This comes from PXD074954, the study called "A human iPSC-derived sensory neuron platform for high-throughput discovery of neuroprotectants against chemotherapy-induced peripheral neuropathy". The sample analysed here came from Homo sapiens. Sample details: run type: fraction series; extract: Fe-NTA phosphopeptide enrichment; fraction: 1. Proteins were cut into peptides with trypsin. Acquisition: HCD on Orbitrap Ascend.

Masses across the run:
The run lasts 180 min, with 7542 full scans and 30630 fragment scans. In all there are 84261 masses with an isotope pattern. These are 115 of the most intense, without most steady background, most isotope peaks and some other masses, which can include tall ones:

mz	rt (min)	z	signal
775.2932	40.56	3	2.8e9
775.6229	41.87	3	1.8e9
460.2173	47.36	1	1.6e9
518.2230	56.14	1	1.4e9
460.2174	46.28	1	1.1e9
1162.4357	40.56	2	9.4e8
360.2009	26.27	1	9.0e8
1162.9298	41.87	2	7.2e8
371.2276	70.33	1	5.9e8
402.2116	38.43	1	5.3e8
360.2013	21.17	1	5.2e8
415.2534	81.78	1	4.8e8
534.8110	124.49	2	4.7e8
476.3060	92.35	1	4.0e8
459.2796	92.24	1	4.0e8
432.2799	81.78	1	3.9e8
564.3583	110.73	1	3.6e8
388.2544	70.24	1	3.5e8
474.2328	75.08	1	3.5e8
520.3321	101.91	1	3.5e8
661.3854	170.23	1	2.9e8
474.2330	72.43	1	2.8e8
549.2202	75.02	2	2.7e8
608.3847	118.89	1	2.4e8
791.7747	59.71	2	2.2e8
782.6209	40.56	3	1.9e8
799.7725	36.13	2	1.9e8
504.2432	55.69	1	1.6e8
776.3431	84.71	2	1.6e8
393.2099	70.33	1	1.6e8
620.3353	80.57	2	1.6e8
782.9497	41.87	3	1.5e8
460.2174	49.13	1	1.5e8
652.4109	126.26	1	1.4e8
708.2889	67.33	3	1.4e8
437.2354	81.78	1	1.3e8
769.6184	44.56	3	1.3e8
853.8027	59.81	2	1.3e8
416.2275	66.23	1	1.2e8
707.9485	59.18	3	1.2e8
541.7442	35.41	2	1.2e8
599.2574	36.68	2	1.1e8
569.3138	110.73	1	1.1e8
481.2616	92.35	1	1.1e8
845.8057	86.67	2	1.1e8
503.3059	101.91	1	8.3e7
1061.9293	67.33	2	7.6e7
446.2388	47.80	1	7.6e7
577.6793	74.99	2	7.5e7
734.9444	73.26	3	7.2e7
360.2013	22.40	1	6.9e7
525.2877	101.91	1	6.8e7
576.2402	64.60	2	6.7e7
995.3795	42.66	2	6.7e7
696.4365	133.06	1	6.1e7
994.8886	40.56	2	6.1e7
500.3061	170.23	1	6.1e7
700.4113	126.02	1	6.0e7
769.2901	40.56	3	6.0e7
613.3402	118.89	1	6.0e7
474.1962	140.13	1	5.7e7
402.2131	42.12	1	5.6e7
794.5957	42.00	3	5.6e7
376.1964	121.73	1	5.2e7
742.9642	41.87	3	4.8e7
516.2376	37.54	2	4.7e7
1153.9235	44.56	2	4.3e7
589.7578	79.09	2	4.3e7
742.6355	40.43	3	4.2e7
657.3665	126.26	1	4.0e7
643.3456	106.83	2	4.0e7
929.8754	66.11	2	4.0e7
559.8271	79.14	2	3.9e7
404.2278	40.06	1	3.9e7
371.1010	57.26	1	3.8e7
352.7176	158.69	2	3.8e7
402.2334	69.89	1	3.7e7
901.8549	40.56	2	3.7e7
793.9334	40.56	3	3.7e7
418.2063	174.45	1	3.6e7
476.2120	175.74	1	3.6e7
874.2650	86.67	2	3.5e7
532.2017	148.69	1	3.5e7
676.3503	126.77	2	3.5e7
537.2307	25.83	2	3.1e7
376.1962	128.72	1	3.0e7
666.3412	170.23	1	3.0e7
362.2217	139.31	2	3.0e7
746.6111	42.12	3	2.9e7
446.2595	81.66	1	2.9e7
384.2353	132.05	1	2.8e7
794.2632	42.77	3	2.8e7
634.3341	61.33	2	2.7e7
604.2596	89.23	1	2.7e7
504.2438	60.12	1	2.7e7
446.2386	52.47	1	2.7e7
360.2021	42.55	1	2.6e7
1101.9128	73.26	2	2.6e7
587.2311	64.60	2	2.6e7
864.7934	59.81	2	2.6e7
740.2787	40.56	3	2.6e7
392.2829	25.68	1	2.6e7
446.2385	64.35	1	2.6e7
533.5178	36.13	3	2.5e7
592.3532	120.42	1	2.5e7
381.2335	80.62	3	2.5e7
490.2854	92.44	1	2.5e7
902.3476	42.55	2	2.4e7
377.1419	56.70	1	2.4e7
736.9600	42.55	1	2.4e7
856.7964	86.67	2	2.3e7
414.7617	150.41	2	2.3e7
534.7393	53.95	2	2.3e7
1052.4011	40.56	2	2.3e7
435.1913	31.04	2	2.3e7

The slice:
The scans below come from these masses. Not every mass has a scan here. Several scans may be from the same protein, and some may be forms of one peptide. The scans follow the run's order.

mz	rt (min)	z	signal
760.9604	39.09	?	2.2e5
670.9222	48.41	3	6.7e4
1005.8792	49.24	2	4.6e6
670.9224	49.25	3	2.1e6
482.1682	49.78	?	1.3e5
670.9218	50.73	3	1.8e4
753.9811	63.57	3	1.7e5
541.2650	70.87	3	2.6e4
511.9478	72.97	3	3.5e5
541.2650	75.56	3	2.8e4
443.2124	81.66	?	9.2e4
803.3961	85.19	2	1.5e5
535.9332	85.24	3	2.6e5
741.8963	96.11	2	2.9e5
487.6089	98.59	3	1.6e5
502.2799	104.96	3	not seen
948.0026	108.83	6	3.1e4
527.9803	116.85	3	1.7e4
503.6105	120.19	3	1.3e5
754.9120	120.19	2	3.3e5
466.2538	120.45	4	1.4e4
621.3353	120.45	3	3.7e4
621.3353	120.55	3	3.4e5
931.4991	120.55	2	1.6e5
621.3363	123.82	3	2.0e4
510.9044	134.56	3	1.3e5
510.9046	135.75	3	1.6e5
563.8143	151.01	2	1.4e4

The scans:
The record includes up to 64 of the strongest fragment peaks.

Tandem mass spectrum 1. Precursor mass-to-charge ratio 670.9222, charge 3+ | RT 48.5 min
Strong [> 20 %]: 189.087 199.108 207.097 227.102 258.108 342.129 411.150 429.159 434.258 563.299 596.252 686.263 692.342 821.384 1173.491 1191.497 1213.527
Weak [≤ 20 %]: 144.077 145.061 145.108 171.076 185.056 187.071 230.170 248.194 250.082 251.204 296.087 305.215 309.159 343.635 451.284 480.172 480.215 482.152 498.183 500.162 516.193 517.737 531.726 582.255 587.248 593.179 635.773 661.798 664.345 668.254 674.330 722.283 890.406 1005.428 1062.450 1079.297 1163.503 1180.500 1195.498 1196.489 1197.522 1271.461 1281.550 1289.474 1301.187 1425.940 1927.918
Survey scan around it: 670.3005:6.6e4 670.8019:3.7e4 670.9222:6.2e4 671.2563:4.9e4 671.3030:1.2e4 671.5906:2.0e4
Matched peaks: [(207.097, "y2 +TS"), (722.283, "y7"), (434.258, "b1 +(tmtpro)-E"), (563.299, "b2 +E"), (692.342, "b3 +E"), (821.384, "b4 +E"), (1289.474, "b8"), (189.087, "y2-H2O"), (674.330, "b3-H2O"), (890.406, "b5-H3PO4"), (1005.428, "b6-H3PO4"), (1062.450, "b7-H3PO4"), (1191.497, "b8-H3PO4"), (1271.461, "b8-H2O"), (664.345, "a3"), (342.129, "internal PED"), (429.159, "internal PEDS"), (516.193, "internal PEDSS"), (305.215, "whole tag")]
Interpretation: (tmtpro)-EEEES(ph)DGEPEDSSTS, high, 99%
From: DIS3-like exonuclease 2 (DIS3L2, Q8IYB7)

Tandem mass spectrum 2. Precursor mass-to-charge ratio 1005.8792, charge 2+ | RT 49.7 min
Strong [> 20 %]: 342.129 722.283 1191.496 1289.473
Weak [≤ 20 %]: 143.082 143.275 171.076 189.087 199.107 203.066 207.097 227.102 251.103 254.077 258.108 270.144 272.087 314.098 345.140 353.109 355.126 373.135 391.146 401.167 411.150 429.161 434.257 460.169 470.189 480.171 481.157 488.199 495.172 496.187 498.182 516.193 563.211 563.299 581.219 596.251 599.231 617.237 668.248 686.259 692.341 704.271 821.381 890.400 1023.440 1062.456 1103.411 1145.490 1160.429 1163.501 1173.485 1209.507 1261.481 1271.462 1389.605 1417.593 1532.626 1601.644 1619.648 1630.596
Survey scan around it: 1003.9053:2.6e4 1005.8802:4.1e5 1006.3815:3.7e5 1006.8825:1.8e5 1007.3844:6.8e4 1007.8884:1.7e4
The same neutral mass as scan 1, in a different charge state. The peaks in common include that scan's b1, b2, b3, b4, b8, y2 and y7.
Matched peaks: [(207.097, "y2 +TS"), (496.187, "y5 +DSS"), (722.283, "y7 +PE"), (434.257, "b1 +(tmtpro)-E"), (563.299, "b2 +E"), (692.341, "b3 +E"), (821.381, "b4 +E"), (1103.411, "b6 +S(ph)D"), (1160.429, "b7 +G"), (1289.473, "b8 +E"), (1630.596, "b11 +PED"), (189.087, "y2-H2O"), (704.271, "y7-H2O"), (890.400, "b5-H3PO4"), (1062.456, "b7-H3PO4"), (1191.496, "b8-H3PO4"), (1271.462, "b8-H2O"), (1417.593, "b10-H3PO4"), (1532.626, "b11-H3PO4"), (1619.648, "b12-H3PO4"), (1261.481, "a8"), (199.107, "internal EP-CO"), (203.066, "internal DS"), (227.102, "internal EP"), (342.129, "internal PED"), (391.146, "internal DSST"), (429.161, "internal PEDS"), (516.193, "internal PEDSS"), (617.237, "internal PEDSST")]
Interpretation: (tmtpro)-EEEES(ph)DGEPEDSSTS, high, 99%
From: DIS3-like exonuclease 2 (DIS3L2, Q8IYB7)

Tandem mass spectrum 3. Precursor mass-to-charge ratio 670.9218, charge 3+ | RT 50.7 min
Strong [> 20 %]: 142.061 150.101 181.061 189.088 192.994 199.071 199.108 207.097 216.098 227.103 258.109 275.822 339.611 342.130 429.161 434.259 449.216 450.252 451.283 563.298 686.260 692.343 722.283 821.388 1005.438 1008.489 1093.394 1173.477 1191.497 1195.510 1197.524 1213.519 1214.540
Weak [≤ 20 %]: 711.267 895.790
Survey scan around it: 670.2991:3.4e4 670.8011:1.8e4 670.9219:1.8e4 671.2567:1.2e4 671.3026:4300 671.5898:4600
The same neutral mass as scan 2, at another charge. Shared peaks include scan 2's b1, b2, b3, b4, y2 and y7.
Matched peaks: [(207.097, "y2 +TS"), (722.283, "y7"), (434.259, "b1 +(tmtpro)-E"), (563.298, "b2 +E"), (692.343, "b3 +E"), (821.388, "b4 +E"), (189.088, "y2-H2O"), (1005.438, "b6-H3PO4"), (1191.497, "b8-H3PO4"), (342.130, "internal PED"), (429.161, "internal PEDS")]
Interpretation: (tmtpro)-EEEES(ph)DGEPEDSSTS, high, 98%
From: DIS3-like exonuclease 2 (DIS3L2, Q8IYB7)

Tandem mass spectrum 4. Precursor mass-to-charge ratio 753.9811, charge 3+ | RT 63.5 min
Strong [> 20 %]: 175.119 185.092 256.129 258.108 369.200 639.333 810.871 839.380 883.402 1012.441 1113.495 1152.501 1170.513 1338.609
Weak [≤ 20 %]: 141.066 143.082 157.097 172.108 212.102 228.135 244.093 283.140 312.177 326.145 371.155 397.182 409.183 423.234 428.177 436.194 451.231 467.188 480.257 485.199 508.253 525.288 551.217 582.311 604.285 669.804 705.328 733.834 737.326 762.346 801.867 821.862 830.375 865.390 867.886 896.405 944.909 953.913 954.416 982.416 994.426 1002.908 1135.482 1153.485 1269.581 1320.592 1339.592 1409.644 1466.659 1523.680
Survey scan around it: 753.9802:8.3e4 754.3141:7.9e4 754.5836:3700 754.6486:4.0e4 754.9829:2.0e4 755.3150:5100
Matched peaks: [(175.119, "y1 +R"), (312.177, "y2 +H"), (369.200, "y3 +G"), (525.288, "y5 +GV"), (582.311, "y6 +G"), (639.333, "y7 +G"), (883.402, "y9 +ED"), (1012.441, "y10 +E"), (1113.495, "y11 +T"), (1170.513, "y12 +G"), (1269.581, "y13 +V"), (1002.908, "y22++"), (185.092, "b2 +(ac)-AA"), (256.129, "b3 +A"), (371.155, "b4 +D"), (428.177, "b5 +G"), (485.199, "b6 +G"), (737.326, "y8-NH3"), (865.390, "y9-H2O"), (994.426, "y10-H2O"), (1152.501, "y12-H2O"), (1153.485, "y12-NH3"), (1338.609, "y14-H3PO4"), (669.804, "y14-H3PO4++"), (1409.644, "y15-H3PO4"), (705.328, "y15-H3PO4++"), (1466.659, "y16-H3PO4"), (733.834, "y16-H3PO4++"), (1523.680, "y17-H3PO4"), (762.346, "y17-H3PO4++"), (810.871, "y18-H3PO4++"), (839.380, "y19-H3PO4++"), (867.886, "y20-H3PO4++"), (896.405, "y21-H3PO4++"), (953.913, "y22-H3PO4++"), (467.188, "b6-H2O"), (157.097, "a2"), (228.135, "a3"), (143.082, "internal AA"), (212.102, "internal GGP"), (244.093, "internal ADG"), (258.108, "internal AAD"), (283.140, "internal PGGA"), (954.416, "y22-H3PO4++ 13C")]
Interpretation: (ac)-AAADGGGPGGAS(ph)VGTEEDGGGVGHR, high, 99%
From: Structural maintenance of chromosomes flexible hinge domain-containing protein 1 (SMCHD1, A6NHR9)

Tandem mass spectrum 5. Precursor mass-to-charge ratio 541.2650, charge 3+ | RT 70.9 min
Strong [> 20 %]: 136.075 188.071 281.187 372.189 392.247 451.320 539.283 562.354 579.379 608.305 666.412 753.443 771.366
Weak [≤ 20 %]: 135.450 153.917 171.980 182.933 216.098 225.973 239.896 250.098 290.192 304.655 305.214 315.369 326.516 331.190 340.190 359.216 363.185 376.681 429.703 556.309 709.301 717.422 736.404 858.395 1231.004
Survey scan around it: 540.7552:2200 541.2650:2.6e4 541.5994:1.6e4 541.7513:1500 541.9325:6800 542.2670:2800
Matched peaks: [(451.320, "y1 +K(tmtpro)"), (579.379, "y2 +Q"), (290.192, "y2++"), (666.412, "y3 +S"), (753.443, "y4 +S"), (392.247, "b1 +(tmtpro)-S"), (539.283, "b2 +M(ox)"), (562.354, "y2-NH3"), (608.305, "b3-H3PO4"), (771.366, "b4-H3PO4"), (858.395, "b5-H3PO4"), (216.098, "internal SQ"), (136.075, "imm(Y)"), (305.214, "whole tag")]
Interpretation: (tmtpro)-SM(ox)S(ph)YSSQK(tmtpro), high, 99%
From: Palmitoyltransferase ZDHHC5 (ZDHHC5, Q9C0B5)

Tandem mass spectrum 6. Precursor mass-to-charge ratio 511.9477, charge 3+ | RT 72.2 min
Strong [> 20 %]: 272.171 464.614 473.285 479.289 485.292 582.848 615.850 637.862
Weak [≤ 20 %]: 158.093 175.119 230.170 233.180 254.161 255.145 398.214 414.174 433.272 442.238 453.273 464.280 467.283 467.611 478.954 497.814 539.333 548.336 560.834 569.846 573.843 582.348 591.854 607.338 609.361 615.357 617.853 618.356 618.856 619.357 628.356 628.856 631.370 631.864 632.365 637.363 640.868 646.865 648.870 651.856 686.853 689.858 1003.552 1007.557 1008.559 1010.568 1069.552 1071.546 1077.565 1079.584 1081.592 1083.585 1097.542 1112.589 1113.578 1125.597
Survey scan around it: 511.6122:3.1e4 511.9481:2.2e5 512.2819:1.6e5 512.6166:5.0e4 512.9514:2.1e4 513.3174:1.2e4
Matched peaks: [(175.119, "y1 +R"), (272.171, "y2 +P"), (433.272, "b1 +(tmtpro)-Q"), (497.814, "b3++ +K(tmtpro)E"), (548.336, "b4++ +T"), (158.093, "y1-NH3"), (254.161, "y2-H2O"), (255.145, "y2-NH3"), (442.238, "y4-H3PO4"), (539.333, "b4-H2O++"), (582.848, "b5-H3PO4++"), (631.370, "b6-H3PO4++"), (479.289, "parent-H3PO4+++")]
Interpretation: (tmtpro)-QK(tmtpro)ETS(ph)PR, medium, 80%; else something else, very low, 20%
From: Serine/arginine repetitive matrix protein 1 (SRRM1, Q8IYB3), if the peptide is right

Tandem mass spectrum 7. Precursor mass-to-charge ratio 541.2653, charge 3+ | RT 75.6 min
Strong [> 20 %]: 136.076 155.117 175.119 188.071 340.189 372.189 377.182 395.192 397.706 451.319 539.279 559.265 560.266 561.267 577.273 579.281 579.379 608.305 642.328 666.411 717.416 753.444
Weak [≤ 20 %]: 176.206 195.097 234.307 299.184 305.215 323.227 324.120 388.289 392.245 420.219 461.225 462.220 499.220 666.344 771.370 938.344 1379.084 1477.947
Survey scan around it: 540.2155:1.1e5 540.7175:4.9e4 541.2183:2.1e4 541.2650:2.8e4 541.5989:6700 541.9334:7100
Same precursor as scan 5, but 5 min later. Shared peaks include scan 5's b1, b2, y1, y2, y3 and y4.
Matched peaks: [(451.319, "y1 +K(tmtpro)"), (579.379, "y2 +Q"), (666.411, "y3 +S"), (753.444, "y4 +S"), (392.245, "b1 +(tmtpro)-S"), (539.279, "b2 +M(ox)"), (608.305, "b3-H3PO4"), (771.370, "b4-H3PO4"), (136.076, "imm(Y)"), (305.215, "whole tag")]
Interpretation: (tmtpro)-SM(ox)S(ph)YSSQK(tmtpro), fairly high, 95%
From: Palmitoyltransferase ZDHHC5 (ZDHHC5, Q9C0B5)

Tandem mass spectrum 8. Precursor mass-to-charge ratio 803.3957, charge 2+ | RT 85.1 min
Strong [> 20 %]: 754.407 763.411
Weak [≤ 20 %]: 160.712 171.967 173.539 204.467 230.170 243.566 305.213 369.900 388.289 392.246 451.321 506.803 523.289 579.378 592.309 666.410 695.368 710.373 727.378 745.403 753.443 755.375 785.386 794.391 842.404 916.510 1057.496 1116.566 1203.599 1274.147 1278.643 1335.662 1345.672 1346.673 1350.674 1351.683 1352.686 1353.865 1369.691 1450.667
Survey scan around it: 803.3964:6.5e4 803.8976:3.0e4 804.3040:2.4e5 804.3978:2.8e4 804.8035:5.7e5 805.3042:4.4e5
Against scan 5, the neutral mass is about 16.00 Da lighter. The peaks in common include scan 5's b1, y1, y2, y3 and y4. Shifted by that mass: scan 5's b2 to 523.289.
Matched peaks: [(451.321, "y1 +K(tmtpro)"), (579.378, "y2 +Q"), (666.410, "y3 +S"), (753.443, "y4 +S"), (916.510, "y5 +Y"), (392.246, "b1 +(tmtpro)-S"), (523.289, "b2 +M"), (1116.566, "y7-H3PO4"), (592.309, "b3-H3PO4"), (755.375, "b4-H3PO4"), (842.404, "b5-H3PO4"), (1057.496, "b7-H3PO4"), (754.407, "parent-H3PO4++"), (794.391, "parent-H2O++"), (305.213, "whole tag")]
Interpretation: (tmtpro)-SMS(ph)YSSQK(tmtpro), high, 99%
From: Palmitoyltransferase ZDHHC5 (ZDHHC5, Q9C0B5)

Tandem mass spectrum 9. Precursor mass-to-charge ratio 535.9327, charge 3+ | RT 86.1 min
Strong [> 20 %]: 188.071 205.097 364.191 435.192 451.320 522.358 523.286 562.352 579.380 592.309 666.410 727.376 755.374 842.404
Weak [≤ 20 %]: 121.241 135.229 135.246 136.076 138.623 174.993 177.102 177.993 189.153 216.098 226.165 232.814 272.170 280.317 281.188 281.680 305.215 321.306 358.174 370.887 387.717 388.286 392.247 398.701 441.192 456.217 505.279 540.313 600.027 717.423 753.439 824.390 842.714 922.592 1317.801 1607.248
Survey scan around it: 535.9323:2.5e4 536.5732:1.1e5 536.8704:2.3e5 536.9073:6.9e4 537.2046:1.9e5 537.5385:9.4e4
The same neutral mass as scan 8, at another charge. Recurring here: that scan's b1, b2, y1, y2, y3 and y4.
Matched peaks: [(451.320, "y1 +K(tmtpro)"), (226.165, "y1++"), (579.380, "y2 +Q"), (666.410, "y3 +S"), (753.439, "y4 +S"), (392.247, "b1 +(tmtpro)-S"), (523.286, "b2 +M"), (562.352, "y2-NH3"), (281.680, "y2-NH3++"), (505.279, "b2-H2O"), (592.309, "b3-H3PO4"), (755.374, "b4-H3PO4"), (842.404, "b5-H3PO4"), (216.098, "internal SQ"), (136.076, "imm(Y)"), (305.215, "whole tag")]
Interpretation: (tmtpro)-SMS(ph)YSSQK(tmtpro), high, 98%
From: Palmitoyltransferase ZDHHC5 (ZDHHC5, Q9C0B5)

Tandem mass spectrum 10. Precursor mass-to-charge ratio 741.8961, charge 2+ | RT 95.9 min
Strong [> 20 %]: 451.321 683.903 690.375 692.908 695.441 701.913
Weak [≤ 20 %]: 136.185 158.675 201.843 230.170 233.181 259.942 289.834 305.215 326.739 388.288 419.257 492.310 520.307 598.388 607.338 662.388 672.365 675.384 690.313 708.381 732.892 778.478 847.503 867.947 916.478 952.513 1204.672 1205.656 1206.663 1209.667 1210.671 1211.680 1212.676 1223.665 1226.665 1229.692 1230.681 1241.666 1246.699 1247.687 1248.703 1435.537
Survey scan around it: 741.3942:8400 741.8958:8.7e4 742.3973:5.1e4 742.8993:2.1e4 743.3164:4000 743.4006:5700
Matched peaks: [(451.321, "y1 +K(tmtpro)"), (598.388, "y2 +F"), (695.441, "y3 +P"), (419.257, "b1 +(tmtpro)-N"), (520.307, "b2 +T"), (607.338, "b3 +S"), (778.478, "y4-H3PO4"), (690.375, "b4-H3PO4"), (492.310, "a2"), (692.908, "parent-H3PO4++"), (732.892, "parent-H2O++"), (305.215, "whole tag")]
Interpretation: (tmtpro)-NTST(ph)PFK(tmtpro), high, 98%
From: Protein C1orf43 (C1orf43, Q9BWL3)

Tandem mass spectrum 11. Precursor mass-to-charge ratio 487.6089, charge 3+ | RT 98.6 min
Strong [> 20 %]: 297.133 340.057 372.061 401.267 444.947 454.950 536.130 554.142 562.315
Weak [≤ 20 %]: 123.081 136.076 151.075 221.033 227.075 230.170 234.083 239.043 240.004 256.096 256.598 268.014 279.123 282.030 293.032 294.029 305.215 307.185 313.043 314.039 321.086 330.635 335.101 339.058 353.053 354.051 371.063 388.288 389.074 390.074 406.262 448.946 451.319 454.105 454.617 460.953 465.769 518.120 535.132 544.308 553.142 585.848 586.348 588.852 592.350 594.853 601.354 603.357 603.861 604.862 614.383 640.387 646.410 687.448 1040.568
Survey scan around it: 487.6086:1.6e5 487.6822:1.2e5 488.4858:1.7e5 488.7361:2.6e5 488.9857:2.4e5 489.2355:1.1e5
Matched peaks: [(451.319, "y1 +K(tmtpro)"), (401.267, "y4++ +PPR"), (406.262, "b1 +(tmtpro)-T"), (687.448, "y3-NH3"), (562.315, "b3-H3PO4"), (454.950, "parent-H3PO4+++"), (305.215, "whole tag")]
Interpretation: (tmtpro)-TSS(ph)PPRK(tmtpro), low, 60%; else (tmtpro)-TS(ph)SPPRK(tmtpro), very low, 30%
From: Serine/arginine repetitive matrix protein 1 (SRRM1, Q8IYB3)

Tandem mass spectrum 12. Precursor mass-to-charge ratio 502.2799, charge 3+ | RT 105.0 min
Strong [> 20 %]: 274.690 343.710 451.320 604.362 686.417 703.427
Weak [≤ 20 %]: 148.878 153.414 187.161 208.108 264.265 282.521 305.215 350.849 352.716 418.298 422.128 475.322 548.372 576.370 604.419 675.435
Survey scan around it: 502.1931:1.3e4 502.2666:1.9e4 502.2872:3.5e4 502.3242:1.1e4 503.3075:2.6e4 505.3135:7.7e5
Matched peaks: [(451.320, "y1 +K(tmtpro)"), (548.372, "y2 +P"), (274.690, "y2++"), (418.298, "b1 +(tmtpro)-I"), (475.322, "b2 +G"), (604.362, "b3 +E"), (703.427, "b4 +V"), (352.716, "y4-H3PO4++"), (576.370, "a3"), (675.435, "a4"), (305.215, "whole tag")]
Interpretation: (tmtpro)-IGEVSS(ph)PK(tmtpro), medium, 80%; else (tmtpro)-IGEVS(ph)SPK(tmtpro), very low, 15%
From: Replication factor C subunit 1 (RFC1, P35251)

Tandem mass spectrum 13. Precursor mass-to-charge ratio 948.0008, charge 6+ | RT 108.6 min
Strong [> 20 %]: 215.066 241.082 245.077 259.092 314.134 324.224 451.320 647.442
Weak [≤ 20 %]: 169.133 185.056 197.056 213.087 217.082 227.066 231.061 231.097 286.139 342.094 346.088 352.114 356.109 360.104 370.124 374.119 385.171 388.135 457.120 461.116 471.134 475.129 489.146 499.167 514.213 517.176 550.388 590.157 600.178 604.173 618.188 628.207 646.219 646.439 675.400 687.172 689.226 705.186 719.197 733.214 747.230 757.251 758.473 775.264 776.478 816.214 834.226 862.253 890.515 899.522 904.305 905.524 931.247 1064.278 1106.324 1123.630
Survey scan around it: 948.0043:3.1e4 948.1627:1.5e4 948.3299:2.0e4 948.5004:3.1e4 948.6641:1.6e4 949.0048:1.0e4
Matched peaks: [(451.320, "y1 +K(tmtpro)"), (550.388, "y2 +V"), (647.442, "y3 +P"), (324.224, "y3++"), (776.478, "y4 +E"), (905.524, "y5 +E"), (758.473, "y4-H2O"), (286.139, "internal AVD"), (370.124, "internal EEE-H2O"), (388.135, "internal EEE")]
Interpretation: (tmtpro)-EEK(tmtpro)EEETAAAPPVEEGEEQK(tmtpro)PPAAEELAVDTGK(tmtpro)AEEPVK(tmtpro) via the M+1 peak, low, 40%; else (tmtpro)-EEK(tmtpro)EEETAAAPPVEEGEEQ(deam)K(tmtpro)PPAAEELAVDTGK(tmtpro)AEEPVK(tmtpro), very low, 20%; else something else, low, 40%
From: Nuclear receptor corepressor 2 (NCOR2, Q9Y618), if the peptide is right

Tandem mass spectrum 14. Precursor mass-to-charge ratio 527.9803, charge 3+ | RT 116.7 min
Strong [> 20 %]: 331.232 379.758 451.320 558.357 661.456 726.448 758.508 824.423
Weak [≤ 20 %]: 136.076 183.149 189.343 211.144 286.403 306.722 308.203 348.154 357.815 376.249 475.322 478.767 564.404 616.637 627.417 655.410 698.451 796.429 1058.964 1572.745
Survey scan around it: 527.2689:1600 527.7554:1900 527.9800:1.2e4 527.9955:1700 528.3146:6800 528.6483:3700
Matched peaks: [(451.320, "y1 +K(tmtpro)"), (564.404, "y2 +I"), (661.456, "y3 +P"), (331.232, "y3++"), (758.508, "y4 +P"), (379.758, "y4++"), (376.249, "b1 +(tmtpro)-A"), (475.322, "b2 +V"), (824.423, "b5 +T(ph)PA"), (558.357, "b3-H3PO4"), (655.410, "b4-H3PO4"), (726.448, "b5-H3PO4"), (796.429, "a5"), (183.149, "internal PI-CO"), (211.144, "internal PI")]
Interpretation: (tmtpro)-AVT(ph)PAPPIK(tmtpro), high, 99%
From: NADH dehydrogenase [ubiquinone] 1 alpha subcomplex subunit 7 (NDUFA7, O95182)

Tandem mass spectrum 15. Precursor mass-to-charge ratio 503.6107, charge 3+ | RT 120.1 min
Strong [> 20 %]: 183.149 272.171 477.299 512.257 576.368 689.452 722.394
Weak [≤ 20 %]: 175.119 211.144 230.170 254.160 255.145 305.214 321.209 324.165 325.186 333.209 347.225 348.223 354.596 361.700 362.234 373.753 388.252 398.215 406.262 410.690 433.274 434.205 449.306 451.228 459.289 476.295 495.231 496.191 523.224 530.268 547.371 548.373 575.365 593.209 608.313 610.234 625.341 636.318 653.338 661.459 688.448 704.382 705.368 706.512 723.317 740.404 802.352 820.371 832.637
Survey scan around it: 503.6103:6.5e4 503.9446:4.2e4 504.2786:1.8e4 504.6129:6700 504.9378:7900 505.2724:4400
Matched peaks: [(175.119, "y1 +R"), (272.171, "y2 +P"), (496.191, "y4 +GS(ph)"), (610.234, "y5 +N"), (723.317, "y6 +I"), (820.371, "y7 +P"), (410.690, "y7++"), (406.262, "b1 +(tmtpro)-T"), (477.299, "b2 +A"), (576.368, "b3 +V"), (689.452, "b4 +I"), (254.160, "y2-H2O"), (255.145, "y2-NH3"), (398.215, "y4-H3PO4"), (512.257, "y5-H3PO4"), (593.209, "y5-NH3"), (625.341, "y6-H3PO4"), (722.394, "y7-H3PO4"), (361.700, "y7-H3PO4++"), (459.289, "b2-H2O"), (449.306, "a2"), (548.373, "a3"), (661.459, "a4"), (183.149, "internal IP-CO"), (211.144, "internal IP"), (325.186, "internal PIN"), (305.214, "whole tag")]
Interpretation: (tmtpro)-TAVIPINGS(ph)PR, high, 99%
From: Retinoblastoma-associated protein (RB1, P06400)

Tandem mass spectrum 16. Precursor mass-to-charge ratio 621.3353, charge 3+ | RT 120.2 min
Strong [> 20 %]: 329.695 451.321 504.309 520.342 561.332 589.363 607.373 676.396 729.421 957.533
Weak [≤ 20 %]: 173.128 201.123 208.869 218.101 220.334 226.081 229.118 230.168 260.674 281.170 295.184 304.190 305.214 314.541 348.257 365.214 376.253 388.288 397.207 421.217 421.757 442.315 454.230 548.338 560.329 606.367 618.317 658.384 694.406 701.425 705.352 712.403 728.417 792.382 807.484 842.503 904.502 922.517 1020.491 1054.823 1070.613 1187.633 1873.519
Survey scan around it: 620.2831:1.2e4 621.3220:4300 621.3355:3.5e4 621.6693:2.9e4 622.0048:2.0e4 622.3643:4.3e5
Matched peaks: [(451.321, "y1 +K(tmtpro)"), (618.317, "y2 +S(ph)"), (705.352, "y3 +S"), (792.382, "y4 +S"), (1020.491, "y6 +DL"), (376.253, "b1 +(tmtpro)-A"), (504.309, "b2 +Q"), (561.332, "b3 +G"), (658.384, "b4 +P"), (729.421, "b5 +A"), (842.503, "b6 +I"), (957.533, "b7 +D"), (1070.613, "b8 +L"), (520.342, "y2-H3PO4"), (260.674, "y2-H3PO4++"), (607.373, "y3-H3PO4"), (304.190, "y3-H3PO4++"), (694.406, "y4-H3PO4"), (807.484, "y5-H3PO4"), (922.517, "y6-H3PO4"), (348.257, "a1"), (701.425, "a5"), (173.128, "internal LS-CO"), (201.123, "internal LS"), (229.118, "internal ID"), (397.207, "internal PAID"), (305.214, "whole tag")]
Interpretation: (tmtpro)-AQGPAIDLSSS(ph)K(tmtpro), high, 99%
From: Formin-like protein 2 (FMNL2, Q96PY5)

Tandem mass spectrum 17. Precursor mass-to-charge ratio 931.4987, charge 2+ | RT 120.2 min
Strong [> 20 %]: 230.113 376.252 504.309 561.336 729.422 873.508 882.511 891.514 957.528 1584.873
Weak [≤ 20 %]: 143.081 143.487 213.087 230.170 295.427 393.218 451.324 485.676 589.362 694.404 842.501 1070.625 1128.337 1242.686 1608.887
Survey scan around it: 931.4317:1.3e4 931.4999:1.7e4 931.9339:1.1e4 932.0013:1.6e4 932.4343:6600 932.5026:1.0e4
The same neutral mass as scan 16, at another charge and at about the same time. The peaks in common include scan 16's b1, b2, b3, b5, b6, b7, b8 and y1.
Matched peaks: [(451.324, "y1 +K(tmtpro)"), (376.252, "b1 +(tmtpro)-A"), (504.309, "b2 +Q"), (561.336, "b3 +G"), (729.422, "b5 +PA"), (842.501, "b6 +I"), (957.528, "b7 +D"), (1070.625, "b8 +L"), (694.404, "y4-H3PO4"), (882.511, "parent-H3PO4++")]
Interpretation: (tmtpro)-AQGPAIDLSSS(ph)K(tmtpro), low, 50%; else (tmtpro)-AQGPAIDLSS(ph)SK(tmtpro), very low, 25%; else (tmtpro)-AQGPAIDLS(ph)SSK(tmtpro), very low, 25%
From: Formin-like protein 2 (FMNL2, Q96PY5)

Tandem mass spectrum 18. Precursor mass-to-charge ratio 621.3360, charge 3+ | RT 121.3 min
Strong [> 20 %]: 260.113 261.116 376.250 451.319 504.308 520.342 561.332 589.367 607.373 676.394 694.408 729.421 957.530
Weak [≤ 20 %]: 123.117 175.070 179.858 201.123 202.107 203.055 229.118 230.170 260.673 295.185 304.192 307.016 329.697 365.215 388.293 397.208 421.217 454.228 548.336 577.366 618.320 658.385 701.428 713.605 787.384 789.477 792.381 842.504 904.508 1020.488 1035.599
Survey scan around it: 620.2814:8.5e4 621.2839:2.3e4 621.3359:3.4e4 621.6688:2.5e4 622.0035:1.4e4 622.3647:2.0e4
The same precursor as scan 16. The peaks in common include that scan's b4, b5, b6, b7, y1, y2, y4 and y6.
Matched peaks: [(451.319, "y1 +K(tmtpro)"), (618.320, "y2 +S(ph)"), (792.381, "y4 +SS"), (1020.488, "y6 +DL"), (376.250, "b1 +(tmtpro)-A"), (504.308, "b2 +Q"), (561.332, "b3 +G"), (658.385, "b4 +P"), (729.421, "b5 +A"), (842.504, "b6 +I"), (957.530, "b7 +D"), (520.342, "y2-H3PO4"), (260.673, "y2-H3PO4++"), (607.373, "y3-H3PO4"), (304.192, "y3-H3PO4++"), (694.408, "y4-H3PO4"), (1035.599, "y7-H3PO4"), (701.428, "a5"), (175.070, "internal SS"), (201.123, "internal LS"), (229.118, "internal ID"), (397.208, "internal PAID")]
Interpretation: (tmtpro)-AQGPAIDLSSS(ph)K(tmtpro), high, 99%
From: Formin-like protein 2 (FMNL2, Q96PY5)

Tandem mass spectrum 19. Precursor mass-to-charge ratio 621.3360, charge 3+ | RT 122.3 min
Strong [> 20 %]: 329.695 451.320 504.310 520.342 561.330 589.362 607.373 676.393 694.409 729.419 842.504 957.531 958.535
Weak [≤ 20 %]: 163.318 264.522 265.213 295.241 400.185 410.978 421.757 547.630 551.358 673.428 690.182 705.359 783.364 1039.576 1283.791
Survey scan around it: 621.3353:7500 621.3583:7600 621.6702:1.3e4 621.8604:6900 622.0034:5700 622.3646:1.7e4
Same precursor as scan 18. Recurring here: scan 18's b2, b3, b5, b6, b7 and y1.
Matched peaks: [(451.320, "y1 +K(tmtpro)"), (504.310, "b2 +(tmtpro)-AQ"), (561.330, "b3 +G"), (729.419, "b5 +PA"), (842.504, "b6 +I"), (957.531, "b7 +D"), (520.342, "y2-H3PO4"), (607.373, "y3-H3PO4"), (694.409, "y4-H3PO4")]
Interpretation: (tmtpro)-AQGPAIDLSSS(ph)K(tmtpro), fairly high, 95%
From: Formin-like protein 2 (FMNL2, Q96PY5)

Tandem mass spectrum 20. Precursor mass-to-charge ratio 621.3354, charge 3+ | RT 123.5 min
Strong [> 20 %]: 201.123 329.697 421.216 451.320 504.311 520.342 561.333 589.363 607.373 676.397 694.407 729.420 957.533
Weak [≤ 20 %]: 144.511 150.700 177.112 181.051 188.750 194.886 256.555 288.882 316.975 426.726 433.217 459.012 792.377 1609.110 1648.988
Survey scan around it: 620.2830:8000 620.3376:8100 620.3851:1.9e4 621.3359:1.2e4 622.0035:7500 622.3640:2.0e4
Same precursor as scan 16, but 3 min later. The peaks in common include scan 16's b2, b3, b5, b7, y1 and y4.
Matched peaks: [(451.320, "y1 +K(tmtpro)"), (792.377, "y4 +SSS(ph)"), (504.311, "b2 +(tmtpro)-AQ"), (561.333, "b3 +G"), (729.420, "b5 +PA"), (957.533, "b7 +ID"), (520.342, "y2-H3PO4"), (607.373, "y3-H3PO4"), (694.407, "y4-H3PO4"), (201.123, "internal LS")]
Interpretation: (tmtpro)-AQGPAIDLSSS(ph)K(tmtpro), fairly high, 95%
From: Formin-like protein 2 (FMNL2, Q96PY5)

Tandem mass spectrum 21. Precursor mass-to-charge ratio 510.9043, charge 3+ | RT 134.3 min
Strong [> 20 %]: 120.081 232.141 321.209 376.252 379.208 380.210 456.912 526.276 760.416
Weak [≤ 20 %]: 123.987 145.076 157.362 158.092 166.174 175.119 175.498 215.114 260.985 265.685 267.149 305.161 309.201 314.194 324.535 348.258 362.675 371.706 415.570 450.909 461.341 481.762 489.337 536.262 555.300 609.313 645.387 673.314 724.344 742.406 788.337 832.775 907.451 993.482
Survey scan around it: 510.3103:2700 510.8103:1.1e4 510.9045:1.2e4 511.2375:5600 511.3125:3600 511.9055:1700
Matched peaks: [(175.119, "y1 +R"), (232.141, "y2 +G"), (379.208, "y3 +F"), (526.276, "y4 +F"), (673.314, "y5 +M(ox)"), (788.337, "y6 +D"), (376.252, "b1 +(tmtpro)-A"), (489.337, "b2 +I"), (158.092, "y1-NH3"), (215.114, "y2-NH3"), (609.313, "y5-CH4SO"), (724.344, "y6-CH4SO"), (645.387, "b4-H3PO4"), (760.416, "b5-H3PO4"), (907.451, "b6-H3PO4"), (348.258, "a1"), (461.341, "a2"), (120.081, "imm(F)")]
Interpretation: (tmtpro)-AISS(ph)DM(ox)FFGR, medium, 70%; else (tmtpro)-AIS(ph)SDM(ox)FFGR, very low, 30%
From: ADP-ribosylation factor GTPase-activating protein 2 (ARFGAP2, Q8N6H7)

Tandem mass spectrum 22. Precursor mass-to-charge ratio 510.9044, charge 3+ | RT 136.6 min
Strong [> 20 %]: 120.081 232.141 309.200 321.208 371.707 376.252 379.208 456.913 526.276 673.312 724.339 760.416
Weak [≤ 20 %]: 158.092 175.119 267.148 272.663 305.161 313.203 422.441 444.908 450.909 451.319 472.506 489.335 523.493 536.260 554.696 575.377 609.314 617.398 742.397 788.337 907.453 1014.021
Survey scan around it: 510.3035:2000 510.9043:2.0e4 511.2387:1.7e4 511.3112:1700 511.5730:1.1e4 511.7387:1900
Matched peaks: [(175.119, "y1 +R"), (232.141, "y2 +G"), (379.208, "y3 +F"), (526.276, "y4 +F"), (673.312, "y5 +M(ox)"), (788.337, "y6 +D"), (376.252, "b1 +(tmtpro)-A"), (489.335, "b2 +I"), (158.092, "y1-NH3"), (609.314, "y5-CH4SO"), (724.339, "y6-CH4SO"), (760.416, "b5-H3PO4"), (907.453, "b6-H3PO4"), (120.081, "imm(F)")]
Interpretation: (tmtpro)-AISS(ph)DM(ox)FFGR, medium, 70%; else (tmtpro)-AIS(ph)SDM(ox)FFGR, very low, 30%
From: ADP-ribosylation factor GTPase-activating protein 2 (ARFGAP2, Q8N6H7)

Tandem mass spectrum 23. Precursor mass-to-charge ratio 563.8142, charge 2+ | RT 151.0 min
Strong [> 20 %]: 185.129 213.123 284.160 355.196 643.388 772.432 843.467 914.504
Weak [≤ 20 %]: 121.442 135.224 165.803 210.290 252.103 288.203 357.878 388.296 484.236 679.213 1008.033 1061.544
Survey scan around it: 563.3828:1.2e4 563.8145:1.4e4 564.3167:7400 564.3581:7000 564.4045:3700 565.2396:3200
Matched peaks: [(284.160, "y3 +PAP"), (355.196, "y4 +A"), (772.432, "b7"), (843.467, "b8 +A")]
Interpretation: (tmtpro)-GGAGGPAAPAP, very low, 30%; else something else, medium, 70%
From: Transcriptional repressor scratch 1 (SCRT1, Q9BWW7), if the peptide is right

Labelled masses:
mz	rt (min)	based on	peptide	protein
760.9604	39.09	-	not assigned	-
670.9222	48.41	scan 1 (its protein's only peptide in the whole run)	(tmtpro)-EEEES(ph)DGEPEDSSTS	DIS3L2 (rests on one peptide)
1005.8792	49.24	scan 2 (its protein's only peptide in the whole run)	(tmtpro)-EEEES(ph)DGEPEDSSTS	DIS3L2 (rests on one peptide)
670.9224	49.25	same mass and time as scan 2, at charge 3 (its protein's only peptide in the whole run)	(tmtpro)-EEEES(ph)DGEPEDSSTS	DIS3L2 (rests on one peptide)
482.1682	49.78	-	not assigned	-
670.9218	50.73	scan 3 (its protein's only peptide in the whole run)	(tmtpro)-EEEES(ph)DGEPEDSSTS	DIS3L2 (rests on one peptide)
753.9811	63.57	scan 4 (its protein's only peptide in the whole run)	(ac)-AAADGGGPGGAS(ph)VGTEEDGGGVGHR	SMCHD1 (rests on one peptide)
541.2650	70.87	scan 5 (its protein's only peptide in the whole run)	(tmtpro)-SM(ox)S(ph)YSSQK(tmtpro)	ZDHHC5 (rests on one peptide)
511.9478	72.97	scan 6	(tmtpro)-QK(tmtpro)ETS(ph)PR (uncertain)	SRRM1, if the peptide is right
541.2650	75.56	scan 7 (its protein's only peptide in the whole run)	(tmtpro)-SM(ox)S(ph)YSSQK(tmtpro)	ZDHHC5 (rests on one peptide)
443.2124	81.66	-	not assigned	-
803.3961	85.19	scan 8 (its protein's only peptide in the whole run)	(tmtpro)-SMS(ph)YSSQK(tmtpro)	ZDHHC5 (rests on one peptide)
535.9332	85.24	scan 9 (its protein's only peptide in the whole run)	(tmtpro)-SMS(ph)YSSQK(tmtpro)	ZDHHC5 (rests on one peptide)
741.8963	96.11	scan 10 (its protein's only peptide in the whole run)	(tmtpro)-NTST(ph)PFK(tmtpro)	C1orf43 (rests on one peptide)
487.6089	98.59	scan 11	(tmtpro)-TSS(ph)PPRK(tmtpro) (site uncertain)	SRRM1
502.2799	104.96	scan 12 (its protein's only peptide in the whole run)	(tmtpro)-IGEVSS(ph)PK(tmtpro) (site uncertain)	RFC1 (rests on one peptide)
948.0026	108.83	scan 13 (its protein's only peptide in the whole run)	(tmtpro)-EEK(tmtpro)EEETAAAPPVEEGEEQK(tmtpro)PPAAEELAVDTGK(tmtpro)AEEPVK(tmtpro) via the M+1 peak (only a guess)	NCOR2, if the peptide is right (rests on one peptide)
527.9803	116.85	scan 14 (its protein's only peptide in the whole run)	(tmtpro)-AVT(ph)PAPPIK(tmtpro)	NDUFA7 (rests on one peptide)
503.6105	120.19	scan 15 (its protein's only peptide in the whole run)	(tmtpro)-TAVIPINGS(ph)PR	RB1 (rests on one peptide)
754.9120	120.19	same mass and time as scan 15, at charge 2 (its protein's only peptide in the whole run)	(tmtpro)-TAVIPINGS(ph)PR	RB1 (rests on one peptide)
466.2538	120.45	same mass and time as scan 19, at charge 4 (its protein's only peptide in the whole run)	(tmtpro)-AQGPAIDLSSS(ph)K(tmtpro)	FMNL2 (rests on one peptide)
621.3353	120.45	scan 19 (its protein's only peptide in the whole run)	(tmtpro)-AQGPAIDLSSS(ph)K(tmtpro)	FMNL2 (rests on one peptide)
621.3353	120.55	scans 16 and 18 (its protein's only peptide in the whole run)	(tmtpro)-AQGPAIDLSSS(ph)K(tmtpro)	FMNL2 (rests on one peptide)
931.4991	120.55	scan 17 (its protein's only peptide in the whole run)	(tmtpro)-AQGPAIDLSSS(ph)K(tmtpro) (site uncertain)	FMNL2 (rests on one peptide)
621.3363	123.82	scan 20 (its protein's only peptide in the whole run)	(tmtpro)-AQGPAIDLSSS(ph)K(tmtpro)	FMNL2 (rests on one peptide)
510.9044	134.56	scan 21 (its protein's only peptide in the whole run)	(tmtpro)-AISS(ph)DM(ox)FFGR (site uncertain)	ARFGAP2 (rests on one peptide)
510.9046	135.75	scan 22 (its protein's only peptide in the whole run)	(tmtpro)-AISS(ph)DM(ox)FFGR (site uncertain)	ARFGAP2 (rests on one peptide)
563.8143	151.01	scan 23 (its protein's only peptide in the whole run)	(tmtpro)-GGAGGPAAPAP (only a guess)	SCRT1, if the peptide is right (rests on one peptide)